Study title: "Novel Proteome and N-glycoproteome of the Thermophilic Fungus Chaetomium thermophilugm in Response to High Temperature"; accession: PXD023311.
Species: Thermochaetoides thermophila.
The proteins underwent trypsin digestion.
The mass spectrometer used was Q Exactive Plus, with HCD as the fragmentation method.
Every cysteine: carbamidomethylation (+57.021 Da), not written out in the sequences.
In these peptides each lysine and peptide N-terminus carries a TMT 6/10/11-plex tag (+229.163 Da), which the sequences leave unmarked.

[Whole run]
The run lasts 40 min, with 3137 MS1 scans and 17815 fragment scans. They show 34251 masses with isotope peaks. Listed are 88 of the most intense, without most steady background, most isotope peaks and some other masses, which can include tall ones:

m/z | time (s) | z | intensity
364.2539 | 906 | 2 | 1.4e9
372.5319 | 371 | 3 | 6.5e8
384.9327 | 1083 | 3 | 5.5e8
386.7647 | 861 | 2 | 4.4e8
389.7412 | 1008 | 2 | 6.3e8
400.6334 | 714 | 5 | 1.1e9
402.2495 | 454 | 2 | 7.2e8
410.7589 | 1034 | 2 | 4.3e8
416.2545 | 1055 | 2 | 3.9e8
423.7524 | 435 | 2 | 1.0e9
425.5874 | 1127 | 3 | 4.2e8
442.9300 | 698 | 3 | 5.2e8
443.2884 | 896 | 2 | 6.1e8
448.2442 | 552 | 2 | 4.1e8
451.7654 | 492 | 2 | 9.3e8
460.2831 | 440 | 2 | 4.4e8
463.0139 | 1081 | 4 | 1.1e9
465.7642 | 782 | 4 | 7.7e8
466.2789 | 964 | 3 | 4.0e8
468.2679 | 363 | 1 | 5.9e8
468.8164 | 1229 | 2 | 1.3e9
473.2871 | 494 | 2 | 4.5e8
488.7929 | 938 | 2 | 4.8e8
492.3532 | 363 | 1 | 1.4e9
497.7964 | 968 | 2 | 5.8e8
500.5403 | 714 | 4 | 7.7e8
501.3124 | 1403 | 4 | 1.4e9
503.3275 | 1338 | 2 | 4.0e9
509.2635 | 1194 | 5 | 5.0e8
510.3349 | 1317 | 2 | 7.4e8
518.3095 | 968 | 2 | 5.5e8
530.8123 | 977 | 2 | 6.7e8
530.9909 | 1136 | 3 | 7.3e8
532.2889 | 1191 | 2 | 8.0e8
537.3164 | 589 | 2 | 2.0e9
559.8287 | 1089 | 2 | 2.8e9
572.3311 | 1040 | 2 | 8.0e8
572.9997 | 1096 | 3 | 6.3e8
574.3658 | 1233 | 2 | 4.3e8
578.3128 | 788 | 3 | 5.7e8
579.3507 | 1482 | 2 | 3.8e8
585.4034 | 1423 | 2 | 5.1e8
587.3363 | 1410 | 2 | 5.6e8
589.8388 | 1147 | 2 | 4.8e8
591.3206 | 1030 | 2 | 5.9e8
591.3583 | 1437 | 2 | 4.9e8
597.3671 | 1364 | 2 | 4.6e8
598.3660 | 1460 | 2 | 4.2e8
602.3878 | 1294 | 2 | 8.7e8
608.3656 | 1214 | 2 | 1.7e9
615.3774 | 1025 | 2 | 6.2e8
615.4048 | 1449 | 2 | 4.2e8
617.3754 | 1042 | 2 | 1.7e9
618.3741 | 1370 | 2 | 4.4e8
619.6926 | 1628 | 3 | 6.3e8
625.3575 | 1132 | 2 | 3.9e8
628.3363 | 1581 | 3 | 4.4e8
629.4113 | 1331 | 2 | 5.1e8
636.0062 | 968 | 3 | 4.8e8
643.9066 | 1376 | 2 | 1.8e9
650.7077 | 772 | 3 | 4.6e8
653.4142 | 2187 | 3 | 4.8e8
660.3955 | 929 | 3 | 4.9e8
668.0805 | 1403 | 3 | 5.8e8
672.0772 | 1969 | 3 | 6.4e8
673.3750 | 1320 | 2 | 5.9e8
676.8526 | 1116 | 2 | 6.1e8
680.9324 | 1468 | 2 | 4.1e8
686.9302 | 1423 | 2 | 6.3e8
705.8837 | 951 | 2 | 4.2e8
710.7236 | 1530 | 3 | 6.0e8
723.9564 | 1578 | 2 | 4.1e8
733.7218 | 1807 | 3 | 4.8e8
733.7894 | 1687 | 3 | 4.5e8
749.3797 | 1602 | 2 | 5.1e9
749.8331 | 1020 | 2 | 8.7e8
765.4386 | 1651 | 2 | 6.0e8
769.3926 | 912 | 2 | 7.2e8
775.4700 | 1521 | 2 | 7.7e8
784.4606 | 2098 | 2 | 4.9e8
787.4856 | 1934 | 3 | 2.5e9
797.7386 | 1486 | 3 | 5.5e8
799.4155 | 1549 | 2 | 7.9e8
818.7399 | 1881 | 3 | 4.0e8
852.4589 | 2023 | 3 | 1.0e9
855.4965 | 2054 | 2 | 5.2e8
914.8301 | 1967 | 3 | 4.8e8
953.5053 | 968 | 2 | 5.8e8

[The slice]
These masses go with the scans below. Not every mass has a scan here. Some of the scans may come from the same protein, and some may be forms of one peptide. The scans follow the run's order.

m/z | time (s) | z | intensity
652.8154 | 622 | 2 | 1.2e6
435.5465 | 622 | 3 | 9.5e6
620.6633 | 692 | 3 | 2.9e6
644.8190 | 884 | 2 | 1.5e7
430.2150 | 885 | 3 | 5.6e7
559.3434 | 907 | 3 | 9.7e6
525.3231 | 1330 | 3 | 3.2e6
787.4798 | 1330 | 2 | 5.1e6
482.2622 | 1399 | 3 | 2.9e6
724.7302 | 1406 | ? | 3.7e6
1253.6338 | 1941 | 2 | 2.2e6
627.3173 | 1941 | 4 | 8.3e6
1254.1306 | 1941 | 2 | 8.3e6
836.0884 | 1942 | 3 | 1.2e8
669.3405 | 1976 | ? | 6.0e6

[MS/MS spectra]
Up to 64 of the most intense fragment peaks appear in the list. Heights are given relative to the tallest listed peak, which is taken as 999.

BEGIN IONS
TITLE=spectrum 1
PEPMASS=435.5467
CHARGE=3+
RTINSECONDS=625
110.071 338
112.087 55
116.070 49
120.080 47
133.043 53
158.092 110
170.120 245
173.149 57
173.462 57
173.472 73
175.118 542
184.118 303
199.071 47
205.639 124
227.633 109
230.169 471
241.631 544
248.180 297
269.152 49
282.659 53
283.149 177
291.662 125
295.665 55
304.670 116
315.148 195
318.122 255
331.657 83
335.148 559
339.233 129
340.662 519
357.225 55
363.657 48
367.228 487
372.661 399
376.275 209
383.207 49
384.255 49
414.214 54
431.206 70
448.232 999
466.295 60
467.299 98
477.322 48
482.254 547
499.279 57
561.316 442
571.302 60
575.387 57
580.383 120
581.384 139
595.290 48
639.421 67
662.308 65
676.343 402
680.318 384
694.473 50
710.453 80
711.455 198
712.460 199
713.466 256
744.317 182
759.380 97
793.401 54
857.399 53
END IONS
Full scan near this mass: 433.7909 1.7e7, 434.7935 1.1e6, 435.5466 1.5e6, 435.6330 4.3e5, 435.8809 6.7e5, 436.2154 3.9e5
Interpreted peaks: 448.23 -> y3, 335.15 -> y2, 482.25 -> b2, 241.63 -> b2 2+, 175.12 -> y1, 367.23 -> b1, 230.17 -> intact tag, 561.32 -> y4, 676.34 -> y5, 372.66 -> b4 2+, 680.32 -> b4-CH4SO, 110.07 -> imm H, 184.12 -> b1 2+, 318.12 -> y2-NH3, 315.15 -> b3 2+, 744.32 -> b4, 339.23 -> a1, 158.09 -> y1-NH3, 759.38 -> y6-CH4SO, 431.21 -> y3-NH3, 112.09 -> imm R-NH3, 414.21 -> p-CH4SO 3+, 793.40 -> b5-CH4SO, 133.04 -> imm C(cam), 857.40 -> b5, 363.66 -> b4-H2O 2+
First choice: HDM[+15.9949]DLICR
Estimated probability: 0.99
Could also be: n/a
Protein: Serine/threonine-protein phosphatase (CTHT_0069360, G0SHA9, Chaetomium thermophilum)

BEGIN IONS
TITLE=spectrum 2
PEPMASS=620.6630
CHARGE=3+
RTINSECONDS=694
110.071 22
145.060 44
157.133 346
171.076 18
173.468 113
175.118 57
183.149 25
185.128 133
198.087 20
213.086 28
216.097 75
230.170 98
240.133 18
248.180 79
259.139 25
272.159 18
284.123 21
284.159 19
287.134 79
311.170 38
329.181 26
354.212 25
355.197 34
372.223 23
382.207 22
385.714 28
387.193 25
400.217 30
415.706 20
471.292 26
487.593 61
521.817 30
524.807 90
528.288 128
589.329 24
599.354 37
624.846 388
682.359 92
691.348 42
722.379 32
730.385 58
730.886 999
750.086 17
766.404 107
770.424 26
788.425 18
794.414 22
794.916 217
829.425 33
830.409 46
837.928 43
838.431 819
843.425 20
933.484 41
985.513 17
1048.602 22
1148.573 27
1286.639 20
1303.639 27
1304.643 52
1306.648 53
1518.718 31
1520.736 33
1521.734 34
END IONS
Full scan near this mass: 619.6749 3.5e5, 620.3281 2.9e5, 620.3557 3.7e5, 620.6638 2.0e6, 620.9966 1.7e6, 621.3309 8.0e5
Interpreted peaks: none made
First choice: not identified

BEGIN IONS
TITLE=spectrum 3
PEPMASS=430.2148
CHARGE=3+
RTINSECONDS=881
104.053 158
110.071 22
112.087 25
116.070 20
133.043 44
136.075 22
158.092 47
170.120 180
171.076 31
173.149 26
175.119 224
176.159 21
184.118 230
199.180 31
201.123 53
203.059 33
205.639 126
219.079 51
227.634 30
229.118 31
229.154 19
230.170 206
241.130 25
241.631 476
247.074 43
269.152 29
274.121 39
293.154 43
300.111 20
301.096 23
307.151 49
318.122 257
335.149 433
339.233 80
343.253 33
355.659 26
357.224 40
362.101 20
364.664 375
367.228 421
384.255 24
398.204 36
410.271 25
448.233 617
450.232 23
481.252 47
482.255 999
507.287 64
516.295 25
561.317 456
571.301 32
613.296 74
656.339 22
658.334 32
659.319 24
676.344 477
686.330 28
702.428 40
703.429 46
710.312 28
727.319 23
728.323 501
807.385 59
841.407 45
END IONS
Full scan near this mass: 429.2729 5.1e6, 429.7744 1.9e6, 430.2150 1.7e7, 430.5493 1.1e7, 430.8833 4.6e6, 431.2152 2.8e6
Against scan 1, this peptide measures about 16.00 Da lighter. The peaks in common include scan 1's b1 2+, b2, b2 2+, y1, y2, y3, y4 and y5. Shifted by that mass, divided by the ion's charge: that scan's b3 2+ to 307.15, b4 to 728.32, b4 2+ to 364.66, b5 to 841.41.
Interpreted peaks: 482.26 -> b2, 448.23 -> y3, 728.32 -> b4, 676.34 -> y5, 241.63 -> b2 2+, 561.32 -> y4, 335.15 -> y2, 367.23 -> b1, 364.66 -> b4 2+, 318.12 -> y2-NH3, 184.12 -> b1 2+, 175.12 -> y1, 230.17 -> intact tag, 104.05 -> imm M, 339.23 -> a1, 613.30 -> b3, 807.39 -> y6, 201.12 -> internal-DL-CO, 219.08 -> internal-DM-CO, 307.15 -> b3 2+, 158.09 -> y1-NH3, 841.41 -> b5, 133.04 -> imm C(cam), 247.07 -> internal-DM, 274.12 -> internal-IC, 658.33 -> y5-H2O, 229.12 -> internal-DL, 710.31 -> b4-H2O, 355.66 -> b4-H2O 2+, 112.09 -> imm R-NH3, 659.32 -> y5-NH3, 110.07 -> imm H, 362.10 -> internal-DMD
First choice: HDMDLICR
Estimated probability: 0.99
Could also be: n/a
Protein: Serine/threonine-protein phosphatase (CTHT_0069360, G0SHA9, Chaetomium thermophilum)

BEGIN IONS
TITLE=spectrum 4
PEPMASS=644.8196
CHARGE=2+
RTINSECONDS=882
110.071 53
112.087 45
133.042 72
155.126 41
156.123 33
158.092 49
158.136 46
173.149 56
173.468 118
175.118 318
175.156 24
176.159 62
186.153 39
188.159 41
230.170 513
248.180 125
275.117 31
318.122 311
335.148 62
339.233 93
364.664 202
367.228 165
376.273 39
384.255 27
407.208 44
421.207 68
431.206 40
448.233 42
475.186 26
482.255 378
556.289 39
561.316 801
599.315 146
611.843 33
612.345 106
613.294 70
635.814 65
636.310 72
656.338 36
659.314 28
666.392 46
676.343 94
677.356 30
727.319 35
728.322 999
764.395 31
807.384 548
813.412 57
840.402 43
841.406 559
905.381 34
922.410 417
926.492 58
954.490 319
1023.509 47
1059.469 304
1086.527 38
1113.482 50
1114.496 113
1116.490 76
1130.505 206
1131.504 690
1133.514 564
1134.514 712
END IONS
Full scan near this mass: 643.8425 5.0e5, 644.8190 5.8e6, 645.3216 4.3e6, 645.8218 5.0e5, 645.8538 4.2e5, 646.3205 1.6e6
The same neutral mass as scan 3, at another charge and at about the same time. Shared peaks include that scan's b4 2+, b5, y1, y2, y3, y4, y5 and y6.
Interpreted peaks: 728.32 -> b4, 561.32 -> y4, 841.41 -> b5, 807.38 -> y6, 230.17 -> intact tag, 922.41 -> y7, 482.26 -> b2, 954.49 -> b6, 175.12 -> y1, 318.12 -> y2-NH3, 364.66 -> b4 2+, 367.23 -> b1, 676.34 -> y5, 339.23 -> a1, 133.04 -> imm C(cam), 636.31 -> p-NH3 2+, 613.29 -> b3, 421.21 -> b5 2+, 635.81 -> p-H2O 2+, 335.15 -> y2, 926.49 -> a6, 813.41 -> a5, 110.07 -> imm H, 158.09 -> y1-NH3, 112.09 -> imm R-NH3, 448.23 -> y3, 431.21 -> y3-NH3, 905.38 -> y7-NH3, 659.31 -> y5-NH3, 475.19 -> internal-DMDL
First choice: HDMDLICR
Estimated probability: 0.99
Could also be: n/a
Protein: Serine/threonine-protein phosphatase (CTHT_0069360, G0SHA9, Chaetomium thermophilum)

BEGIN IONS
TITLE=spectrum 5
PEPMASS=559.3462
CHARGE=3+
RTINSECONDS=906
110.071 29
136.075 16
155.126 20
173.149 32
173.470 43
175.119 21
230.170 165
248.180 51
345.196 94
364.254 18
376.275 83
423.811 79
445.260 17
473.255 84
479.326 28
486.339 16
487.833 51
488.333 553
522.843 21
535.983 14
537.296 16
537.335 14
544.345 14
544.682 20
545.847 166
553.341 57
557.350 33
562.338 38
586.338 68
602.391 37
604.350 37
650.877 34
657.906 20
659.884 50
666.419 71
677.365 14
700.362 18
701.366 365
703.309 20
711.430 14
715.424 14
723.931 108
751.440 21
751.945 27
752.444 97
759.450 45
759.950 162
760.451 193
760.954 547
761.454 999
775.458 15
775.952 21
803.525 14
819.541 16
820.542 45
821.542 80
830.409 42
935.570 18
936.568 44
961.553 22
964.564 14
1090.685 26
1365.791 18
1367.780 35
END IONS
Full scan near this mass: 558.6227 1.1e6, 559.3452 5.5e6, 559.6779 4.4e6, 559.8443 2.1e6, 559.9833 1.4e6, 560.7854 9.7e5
Interpreted peaks: 488.33 -> y4 2+, 545.85 -> y5 2+, 230.17 -> intact tag, 376.28 -> y1, 423.81 -> y3 2+, 553.34 -> p-H2O 3+, 650.88 -> b7 2+, 479.33 -> y4-H2O 2+, 1090.69 -> y5, 537.34 -> y5-NH3 2+
First choice: EARDELKK
Estimated probability: 0.95
Could also be: n/a
Protein: rRNA methyltransferase 2, mitochondrial (CTHT_0045220, G0S9B4, Chaetomium thermophilum)

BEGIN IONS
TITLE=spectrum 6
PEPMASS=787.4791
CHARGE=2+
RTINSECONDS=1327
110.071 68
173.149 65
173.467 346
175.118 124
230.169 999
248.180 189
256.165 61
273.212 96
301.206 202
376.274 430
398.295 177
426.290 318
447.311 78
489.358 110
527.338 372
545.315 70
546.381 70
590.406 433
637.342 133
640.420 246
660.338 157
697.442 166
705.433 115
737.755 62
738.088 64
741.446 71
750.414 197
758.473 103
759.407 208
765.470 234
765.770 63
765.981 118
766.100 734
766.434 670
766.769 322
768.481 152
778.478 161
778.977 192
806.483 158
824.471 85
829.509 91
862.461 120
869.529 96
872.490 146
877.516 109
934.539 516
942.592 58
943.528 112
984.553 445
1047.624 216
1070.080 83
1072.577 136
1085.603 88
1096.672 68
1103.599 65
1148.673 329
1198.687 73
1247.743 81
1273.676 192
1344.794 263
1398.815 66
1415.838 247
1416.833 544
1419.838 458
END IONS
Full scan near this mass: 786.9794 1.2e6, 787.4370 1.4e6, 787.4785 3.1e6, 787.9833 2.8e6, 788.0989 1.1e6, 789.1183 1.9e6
Interpreted peaks: 230.17 -> intact tag, 934.54 -> y7, 984.55 -> b8, 590.41 -> y3, 376.27 -> y1, 527.34 -> b3, 1148.67 -> y9, 426.29 -> b2, 640.42 -> b4, 1047.62 -> y8, 778.98 -> p-H2O 2+ isotope, 398.30 -> a2, 697.44 -> b5, 778.48 -> p-H2O 2+, 806.48 -> y5, 768.48 -> b6, 705.43 -> y4, 489.36 -> y2, 877.52 -> y6, 869.53 -> b7, 1085.60 -> b9, 1247.74 -> y10, 1198.69 -> b10
First choice: PVTLGATDTLK
Estimated probability: 0.99
Could also be: n/a
Protein: Oligosaccharyltransferase subunit-like protein (CTHT_0056540, G0SCA6, Chaetomium thermophilum)

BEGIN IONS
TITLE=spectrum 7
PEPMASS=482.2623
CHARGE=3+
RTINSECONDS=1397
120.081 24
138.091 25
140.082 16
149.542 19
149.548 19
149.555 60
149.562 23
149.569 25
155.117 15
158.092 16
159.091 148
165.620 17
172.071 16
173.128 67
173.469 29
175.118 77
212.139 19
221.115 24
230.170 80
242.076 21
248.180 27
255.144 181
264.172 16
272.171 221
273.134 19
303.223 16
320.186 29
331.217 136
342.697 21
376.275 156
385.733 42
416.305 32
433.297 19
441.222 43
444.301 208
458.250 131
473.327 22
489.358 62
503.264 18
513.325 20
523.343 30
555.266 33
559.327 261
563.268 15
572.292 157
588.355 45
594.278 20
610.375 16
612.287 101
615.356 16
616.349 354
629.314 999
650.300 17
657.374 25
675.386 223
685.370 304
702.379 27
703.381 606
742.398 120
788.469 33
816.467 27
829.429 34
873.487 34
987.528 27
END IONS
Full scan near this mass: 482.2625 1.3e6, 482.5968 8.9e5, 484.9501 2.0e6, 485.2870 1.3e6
Interpreted peaks: 629.31 -> y5, 703.38 -> b5, 616.35 -> b4, 685.37 -> b5-H2O, 559.33 -> b3, 675.39 -> a5, 272.17 -> y2, 444.30 -> b2, 255.14 -> y2-NH3, 572.29 -> y4, 159.09 -> imm W, 331.22 -> b1, 458.25 -> y3, 742.40 -> y6, 612.29 -> y5-NH3, 230.17 -> intact tag, 175.12 -> y1, 588.36 -> a4, 441.22 -> y3-NH3, 829.43 -> y7, 873.49 -> b7, 555.27 -> y4-NH3, 788.47 -> a6, 416.31 -> a2, 816.47 -> b6, 987.53 -> b8, 221.12 -> y3-NH3 2+, 303.22 -> a1, 158.09 -> y1-NH3, 172.07 -> internal-GN
First choice: TLN[+0.9840]GSIGNWPR
Estimated probability: 0.99
Could also be: n/a
Protein: Methyltransferase-like protein (CTHT_0058360, G0SCT5, Chaetomium thermophilum)

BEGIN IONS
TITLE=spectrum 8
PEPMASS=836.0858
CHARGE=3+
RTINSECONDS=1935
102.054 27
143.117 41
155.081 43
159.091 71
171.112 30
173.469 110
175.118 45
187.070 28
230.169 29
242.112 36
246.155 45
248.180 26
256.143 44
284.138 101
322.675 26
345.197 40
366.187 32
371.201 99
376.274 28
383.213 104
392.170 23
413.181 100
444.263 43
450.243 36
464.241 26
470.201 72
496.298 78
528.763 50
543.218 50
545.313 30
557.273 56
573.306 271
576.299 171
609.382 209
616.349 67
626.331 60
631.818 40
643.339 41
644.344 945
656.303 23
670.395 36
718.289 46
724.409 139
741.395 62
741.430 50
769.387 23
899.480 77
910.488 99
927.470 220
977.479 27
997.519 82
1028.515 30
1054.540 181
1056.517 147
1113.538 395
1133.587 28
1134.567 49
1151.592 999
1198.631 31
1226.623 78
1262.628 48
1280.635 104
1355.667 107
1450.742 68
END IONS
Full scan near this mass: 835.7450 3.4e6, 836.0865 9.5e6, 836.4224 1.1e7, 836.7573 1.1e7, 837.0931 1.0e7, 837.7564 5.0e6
Interpreted peaks: 1151.59 -> y10, 644.34 -> b4, 1113.54 -> b8, 573.31 -> b3, 927.47 -> b6, 609.38 -> y5, 1054.54 -> y9, 576.30 -> y10 2+, 1056.52 -> b7, 724.41 -> y6, 1355.67 -> b10, 1280.64 -> y11, 383.21 -> y3, 284.14 -> internal-PW, 413.18 -> internal-PWE, 910.49 -> y7, 997.52 -> y8, 496.30 -> y4, 1226.62 -> b9, 899.48 -> a6, 470.20 -> internal-PWEG, 159.09 -> imm W, 1450.74 -> y13, 616.35 -> a4, 741.40 -> b5, 626.33 -> b4-H2O, 543.22 -> internal-PGSWD, 1134.57 -> y10-NH3, 1262.63 -> y11-H2O, 246.16 -> y2, 175.12 -> y1, 256.14 -> internal-PW-CO, 444.26 -> b2, 155.08 -> internal-PG, 143.12 -> internal-GL-CO, 345.20 -> b1, 631.82 -> y11-H2O 2+, 242.11 -> internal-PGS, 366.19 -> y3-NH3, 1198.63 -> a9, 545.31 -> a3, 171.11 -> internal-GL, 230.17 -> intact tag, 187.07 -> internal-EG, 1133.59 -> y10-H2O, 102.05 -> imm E, 656.30 -> internal-PGSWDL
First choice: DVEAPWEGLEPGSWDLIHAR
Estimated probability: 0.99
Could also be: n/a
Protein: Methyltransferase-like protein (CTHT_0058360, G0SCT5, Chaetomium thermophilum)

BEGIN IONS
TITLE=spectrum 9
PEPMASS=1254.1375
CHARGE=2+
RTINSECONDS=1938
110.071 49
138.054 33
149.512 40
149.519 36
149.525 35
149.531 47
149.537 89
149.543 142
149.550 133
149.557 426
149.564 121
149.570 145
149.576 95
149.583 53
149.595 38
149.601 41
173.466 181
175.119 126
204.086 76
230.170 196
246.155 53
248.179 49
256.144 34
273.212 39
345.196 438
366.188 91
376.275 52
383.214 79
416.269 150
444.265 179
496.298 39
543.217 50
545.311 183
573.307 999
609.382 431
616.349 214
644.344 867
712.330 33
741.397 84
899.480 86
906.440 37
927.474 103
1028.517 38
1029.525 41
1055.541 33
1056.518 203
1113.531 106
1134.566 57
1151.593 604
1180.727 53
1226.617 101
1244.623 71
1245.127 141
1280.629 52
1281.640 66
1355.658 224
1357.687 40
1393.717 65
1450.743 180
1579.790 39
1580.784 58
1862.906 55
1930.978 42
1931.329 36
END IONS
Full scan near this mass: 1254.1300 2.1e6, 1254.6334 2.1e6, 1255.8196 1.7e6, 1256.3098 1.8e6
Interpreted peaks: 573.31 -> b3, 644.34 -> b4, 1151.59 -> y10, 345.20 -> b1, 609.38 -> y5, 1355.66 -> b10, 616.35 -> a4, 1056.52 -> b7, 230.17 -> intact tag, 545.31 -> a3, 1450.74 -> y13, 444.27 -> b2, 416.27 -> a2, 1245.13 -> p-H2O 2+ isotope, 175.12 -> y1, 1113.53 -> b8, 927.47 -> b6, 1226.62 -> b9, 366.19 -> y3-NH3, 899.48 -> a6, 741.40 -> b5, 383.21 -> y3, 1244.62 -> p-H2O 2+, 1281.64 -> y11 isotope, 1393.72 -> y12, 1580.78 -> y14 isotope, 1134.57 -> y10-NH3, 1862.91 -> y16, 246.16 -> y2, 1280.63 -> y11, 543.22 -> internal-PGSWD, 110.07 -> imm H, 1029.53 -> a7 isotope, 496.30 -> y4, 1579.79 -> y14, 1028.52 -> a7, 712.33 -> internal-PWEGLE
First choice: DVEAPWEGLEPGSWDLIHAR as its M+1 isotope
Estimated probability: 0.90
Could also be: n/a
Protein: Methyltransferase-like protein (CTHT_0058360, G0SCT5, Chaetomium thermophilum)

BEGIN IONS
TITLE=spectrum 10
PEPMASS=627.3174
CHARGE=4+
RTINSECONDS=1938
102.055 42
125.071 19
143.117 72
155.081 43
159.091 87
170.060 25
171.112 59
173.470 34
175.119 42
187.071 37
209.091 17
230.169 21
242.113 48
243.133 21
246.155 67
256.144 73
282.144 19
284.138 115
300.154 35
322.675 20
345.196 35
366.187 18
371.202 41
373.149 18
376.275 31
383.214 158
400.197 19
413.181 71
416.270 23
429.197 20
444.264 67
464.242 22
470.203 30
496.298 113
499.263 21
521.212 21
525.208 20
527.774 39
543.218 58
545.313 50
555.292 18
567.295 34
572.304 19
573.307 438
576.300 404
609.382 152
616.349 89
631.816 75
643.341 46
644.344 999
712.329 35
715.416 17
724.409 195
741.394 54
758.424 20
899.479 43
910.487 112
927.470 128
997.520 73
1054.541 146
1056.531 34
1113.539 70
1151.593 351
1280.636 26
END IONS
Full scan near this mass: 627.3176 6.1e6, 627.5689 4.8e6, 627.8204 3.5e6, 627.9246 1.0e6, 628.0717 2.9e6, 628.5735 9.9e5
The same neutral mass as scan 8, in a different charge state and at about the same time. Shared peaks include scan 8's y5, y6, y7, y8, y9, y10, y10 2+ and y11.
Interpreted peaks: 644.34 -> b4, 573.31 -> b3, 576.30 -> y10 2+, 1151.59 -> y10, 724.41 -> y6, 383.21 -> y3, 609.38 -> y5, 1054.54 -> y9, 927.47 -> b6, 284.14 -> internal-PW, 496.30 -> y4, 910.49 -> y7, 616.35 -> a4, 159.09 -> imm W, 631.82 -> y11-H2O 2+, 997.52 -> y8, 256.14 -> internal-PW-CO, 143.12 -> internal-GL-CO, 413.18 -> internal-PWE, 1113.54 -> b8, 246.16 -> y2, 444.26 -> b2, 171.11 -> internal-GL, 543.22 -> internal-PGSWD, 741.39 -> b5, 545.31 -> a3, 242.11 -> internal-PGS, 155.08 -> internal-PG, 899.48 -> a6, 175.12 -> y1, 102.06 -> imm E, 527.77 -> y9 2+, 187.07 -> internal-EG, 300.15 -> internal-VEA, 712.33 -> internal-PWEGLE, 345.20 -> b1, 567.30 -> y10-H2O 2+, 470.20 -> internal-PWEG, 1280.64 -> y11, 416.27 -> a2, 499.26 -> y8 2+, 243.13 -> internal-LE, 230.17 -> intact tag, 429.20 -> internal-EGLE, 282.14 -> internal-VEA-H2O, 373.15 -> internal-WEG, 555.29 -> b3-H2O, 366.19 -> y3-NH3
First choice: DVEAPWEGLEPGSWDLIHAR
Estimated probability: 0.99
Could also be: n/a
Protein: Methyltransferase-like protein (CTHT_0058360, G0SCT5, Chaetomium thermophilum)

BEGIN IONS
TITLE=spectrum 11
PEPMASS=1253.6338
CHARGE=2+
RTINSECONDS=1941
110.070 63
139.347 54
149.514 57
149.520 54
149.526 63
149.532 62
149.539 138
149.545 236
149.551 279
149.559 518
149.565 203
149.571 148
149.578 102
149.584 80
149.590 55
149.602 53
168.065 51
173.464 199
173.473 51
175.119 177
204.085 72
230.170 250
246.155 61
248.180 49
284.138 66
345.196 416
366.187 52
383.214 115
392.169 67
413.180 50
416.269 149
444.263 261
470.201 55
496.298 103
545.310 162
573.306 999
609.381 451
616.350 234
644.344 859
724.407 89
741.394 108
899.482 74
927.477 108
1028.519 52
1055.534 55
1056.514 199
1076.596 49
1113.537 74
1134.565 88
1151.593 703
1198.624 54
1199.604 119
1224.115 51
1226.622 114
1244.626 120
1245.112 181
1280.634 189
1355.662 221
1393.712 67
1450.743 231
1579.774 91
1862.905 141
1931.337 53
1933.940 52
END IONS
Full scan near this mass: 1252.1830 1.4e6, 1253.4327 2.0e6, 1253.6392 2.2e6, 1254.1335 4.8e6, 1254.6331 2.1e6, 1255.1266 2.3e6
The same neutral mass as scan 10, in a different charge state and at about the same time. Shared peaks include scan 10's y1, y2, y3, y4, y5, y6, y10 and y11.
Interpreted peaks: 573.31 -> b3, 644.34 -> b4, 1151.59 -> y10, 609.38 -> y5, 345.20 -> b1, 444.26 -> b2, 230.17 -> intact tag, 616.35 -> a4, 1450.74 -> y13, 1355.66 -> b10, 1056.51 -> b7, 1280.63 -> y11, 1245.11 -> p-NH3 2+, 175.12 -> y1, 545.31 -> a3, 416.27 -> a2, 1862.91 -> y16, 1244.63 -> p-H2O 2+, 383.21 -> y3, 1226.62 -> b9, 741.39 -> b5, 927.48 -> b6, 496.30 -> y4, 1579.77 -> y14, 724.41 -> y6, 1134.57 -> y10-NH3, 1113.54 -> b8, 899.48 -> a6, 1393.71 -> y12, 284.14 -> internal-PW, 110.07 -> imm H, 246.16 -> y2, 470.20 -> internal-PWEG, 1198.62 -> a9, 1028.52 -> a7, 1933.94 -> y17, 366.19 -> y3-NH3, 413.18 -> internal-PWE
First choice: DVEAPWEGLEPGSWDLIHAR
Estimated probability: 0.99
Could also be: n/a
Protein: Methyltransferase-like protein (CTHT_0058360, G0SCT5, Chaetomium thermophilum)

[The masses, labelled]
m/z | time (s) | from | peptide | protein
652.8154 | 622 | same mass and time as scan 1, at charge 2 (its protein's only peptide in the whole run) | HDM[+15.9949]DLICR | Serine/threonine-protein phosphatase (G0SHA9) (rests on one peptide)
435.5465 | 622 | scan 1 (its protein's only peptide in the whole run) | HDM[+15.9949]DLICR | Serine/threonine-protein phosphatase (G0SHA9) (rests on one peptide)
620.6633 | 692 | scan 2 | unknown | -
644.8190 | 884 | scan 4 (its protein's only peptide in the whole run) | HDMDLICR | Serine/threonine-protein phosphatase (G0SHA9) (rests on one peptide)
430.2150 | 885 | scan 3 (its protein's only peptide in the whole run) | HDMDLICR | Serine/threonine-protein phosphatase (G0SHA9) (rests on one peptide)
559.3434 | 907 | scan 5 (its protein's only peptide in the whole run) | EARDELKK | rRNA methyltransferase 2, mitochondrial (G0S9B4) (rests on one peptide)
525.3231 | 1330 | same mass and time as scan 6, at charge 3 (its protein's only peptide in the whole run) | PVTLGATDTLK | Oligosaccharyltransferase subunit-like protein (G0SCA6) (rests on one peptide)
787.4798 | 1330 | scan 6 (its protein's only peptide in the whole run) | PVTLGATDTLK | Oligosaccharyltransferase subunit-like protein (G0SCA6) (rests on one peptide)
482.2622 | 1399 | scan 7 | TLN[+0.9840]GSIGNWPR | Methyltransferase-like protein (G0SCT5)
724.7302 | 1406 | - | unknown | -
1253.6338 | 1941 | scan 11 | DVEAPWEGLEPGSWDLIHAR | Methyltransferase-like protein (G0SCT5)
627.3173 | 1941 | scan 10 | DVEAPWEGLEPGSWDLIHAR | Methyltransferase-like protein (G0SCT5)
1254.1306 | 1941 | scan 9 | DVEAPWEGLEPGSWDLIHAR as its M+1 isotope | Methyltransferase-like protein (G0SCT5)
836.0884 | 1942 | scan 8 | DVEAPWEGLEPGSWDLIHAR | Methyltransferase-like protein (G0SCT5)
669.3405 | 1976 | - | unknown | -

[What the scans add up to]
- Scans 7, 8, 9, 10 and 11: 2 peptides of Methyltransferase-like protein (CTHT_0058360, G0SCT5, Chaetomium thermophilum). These scans cover residues 123-153 of its 301 residues.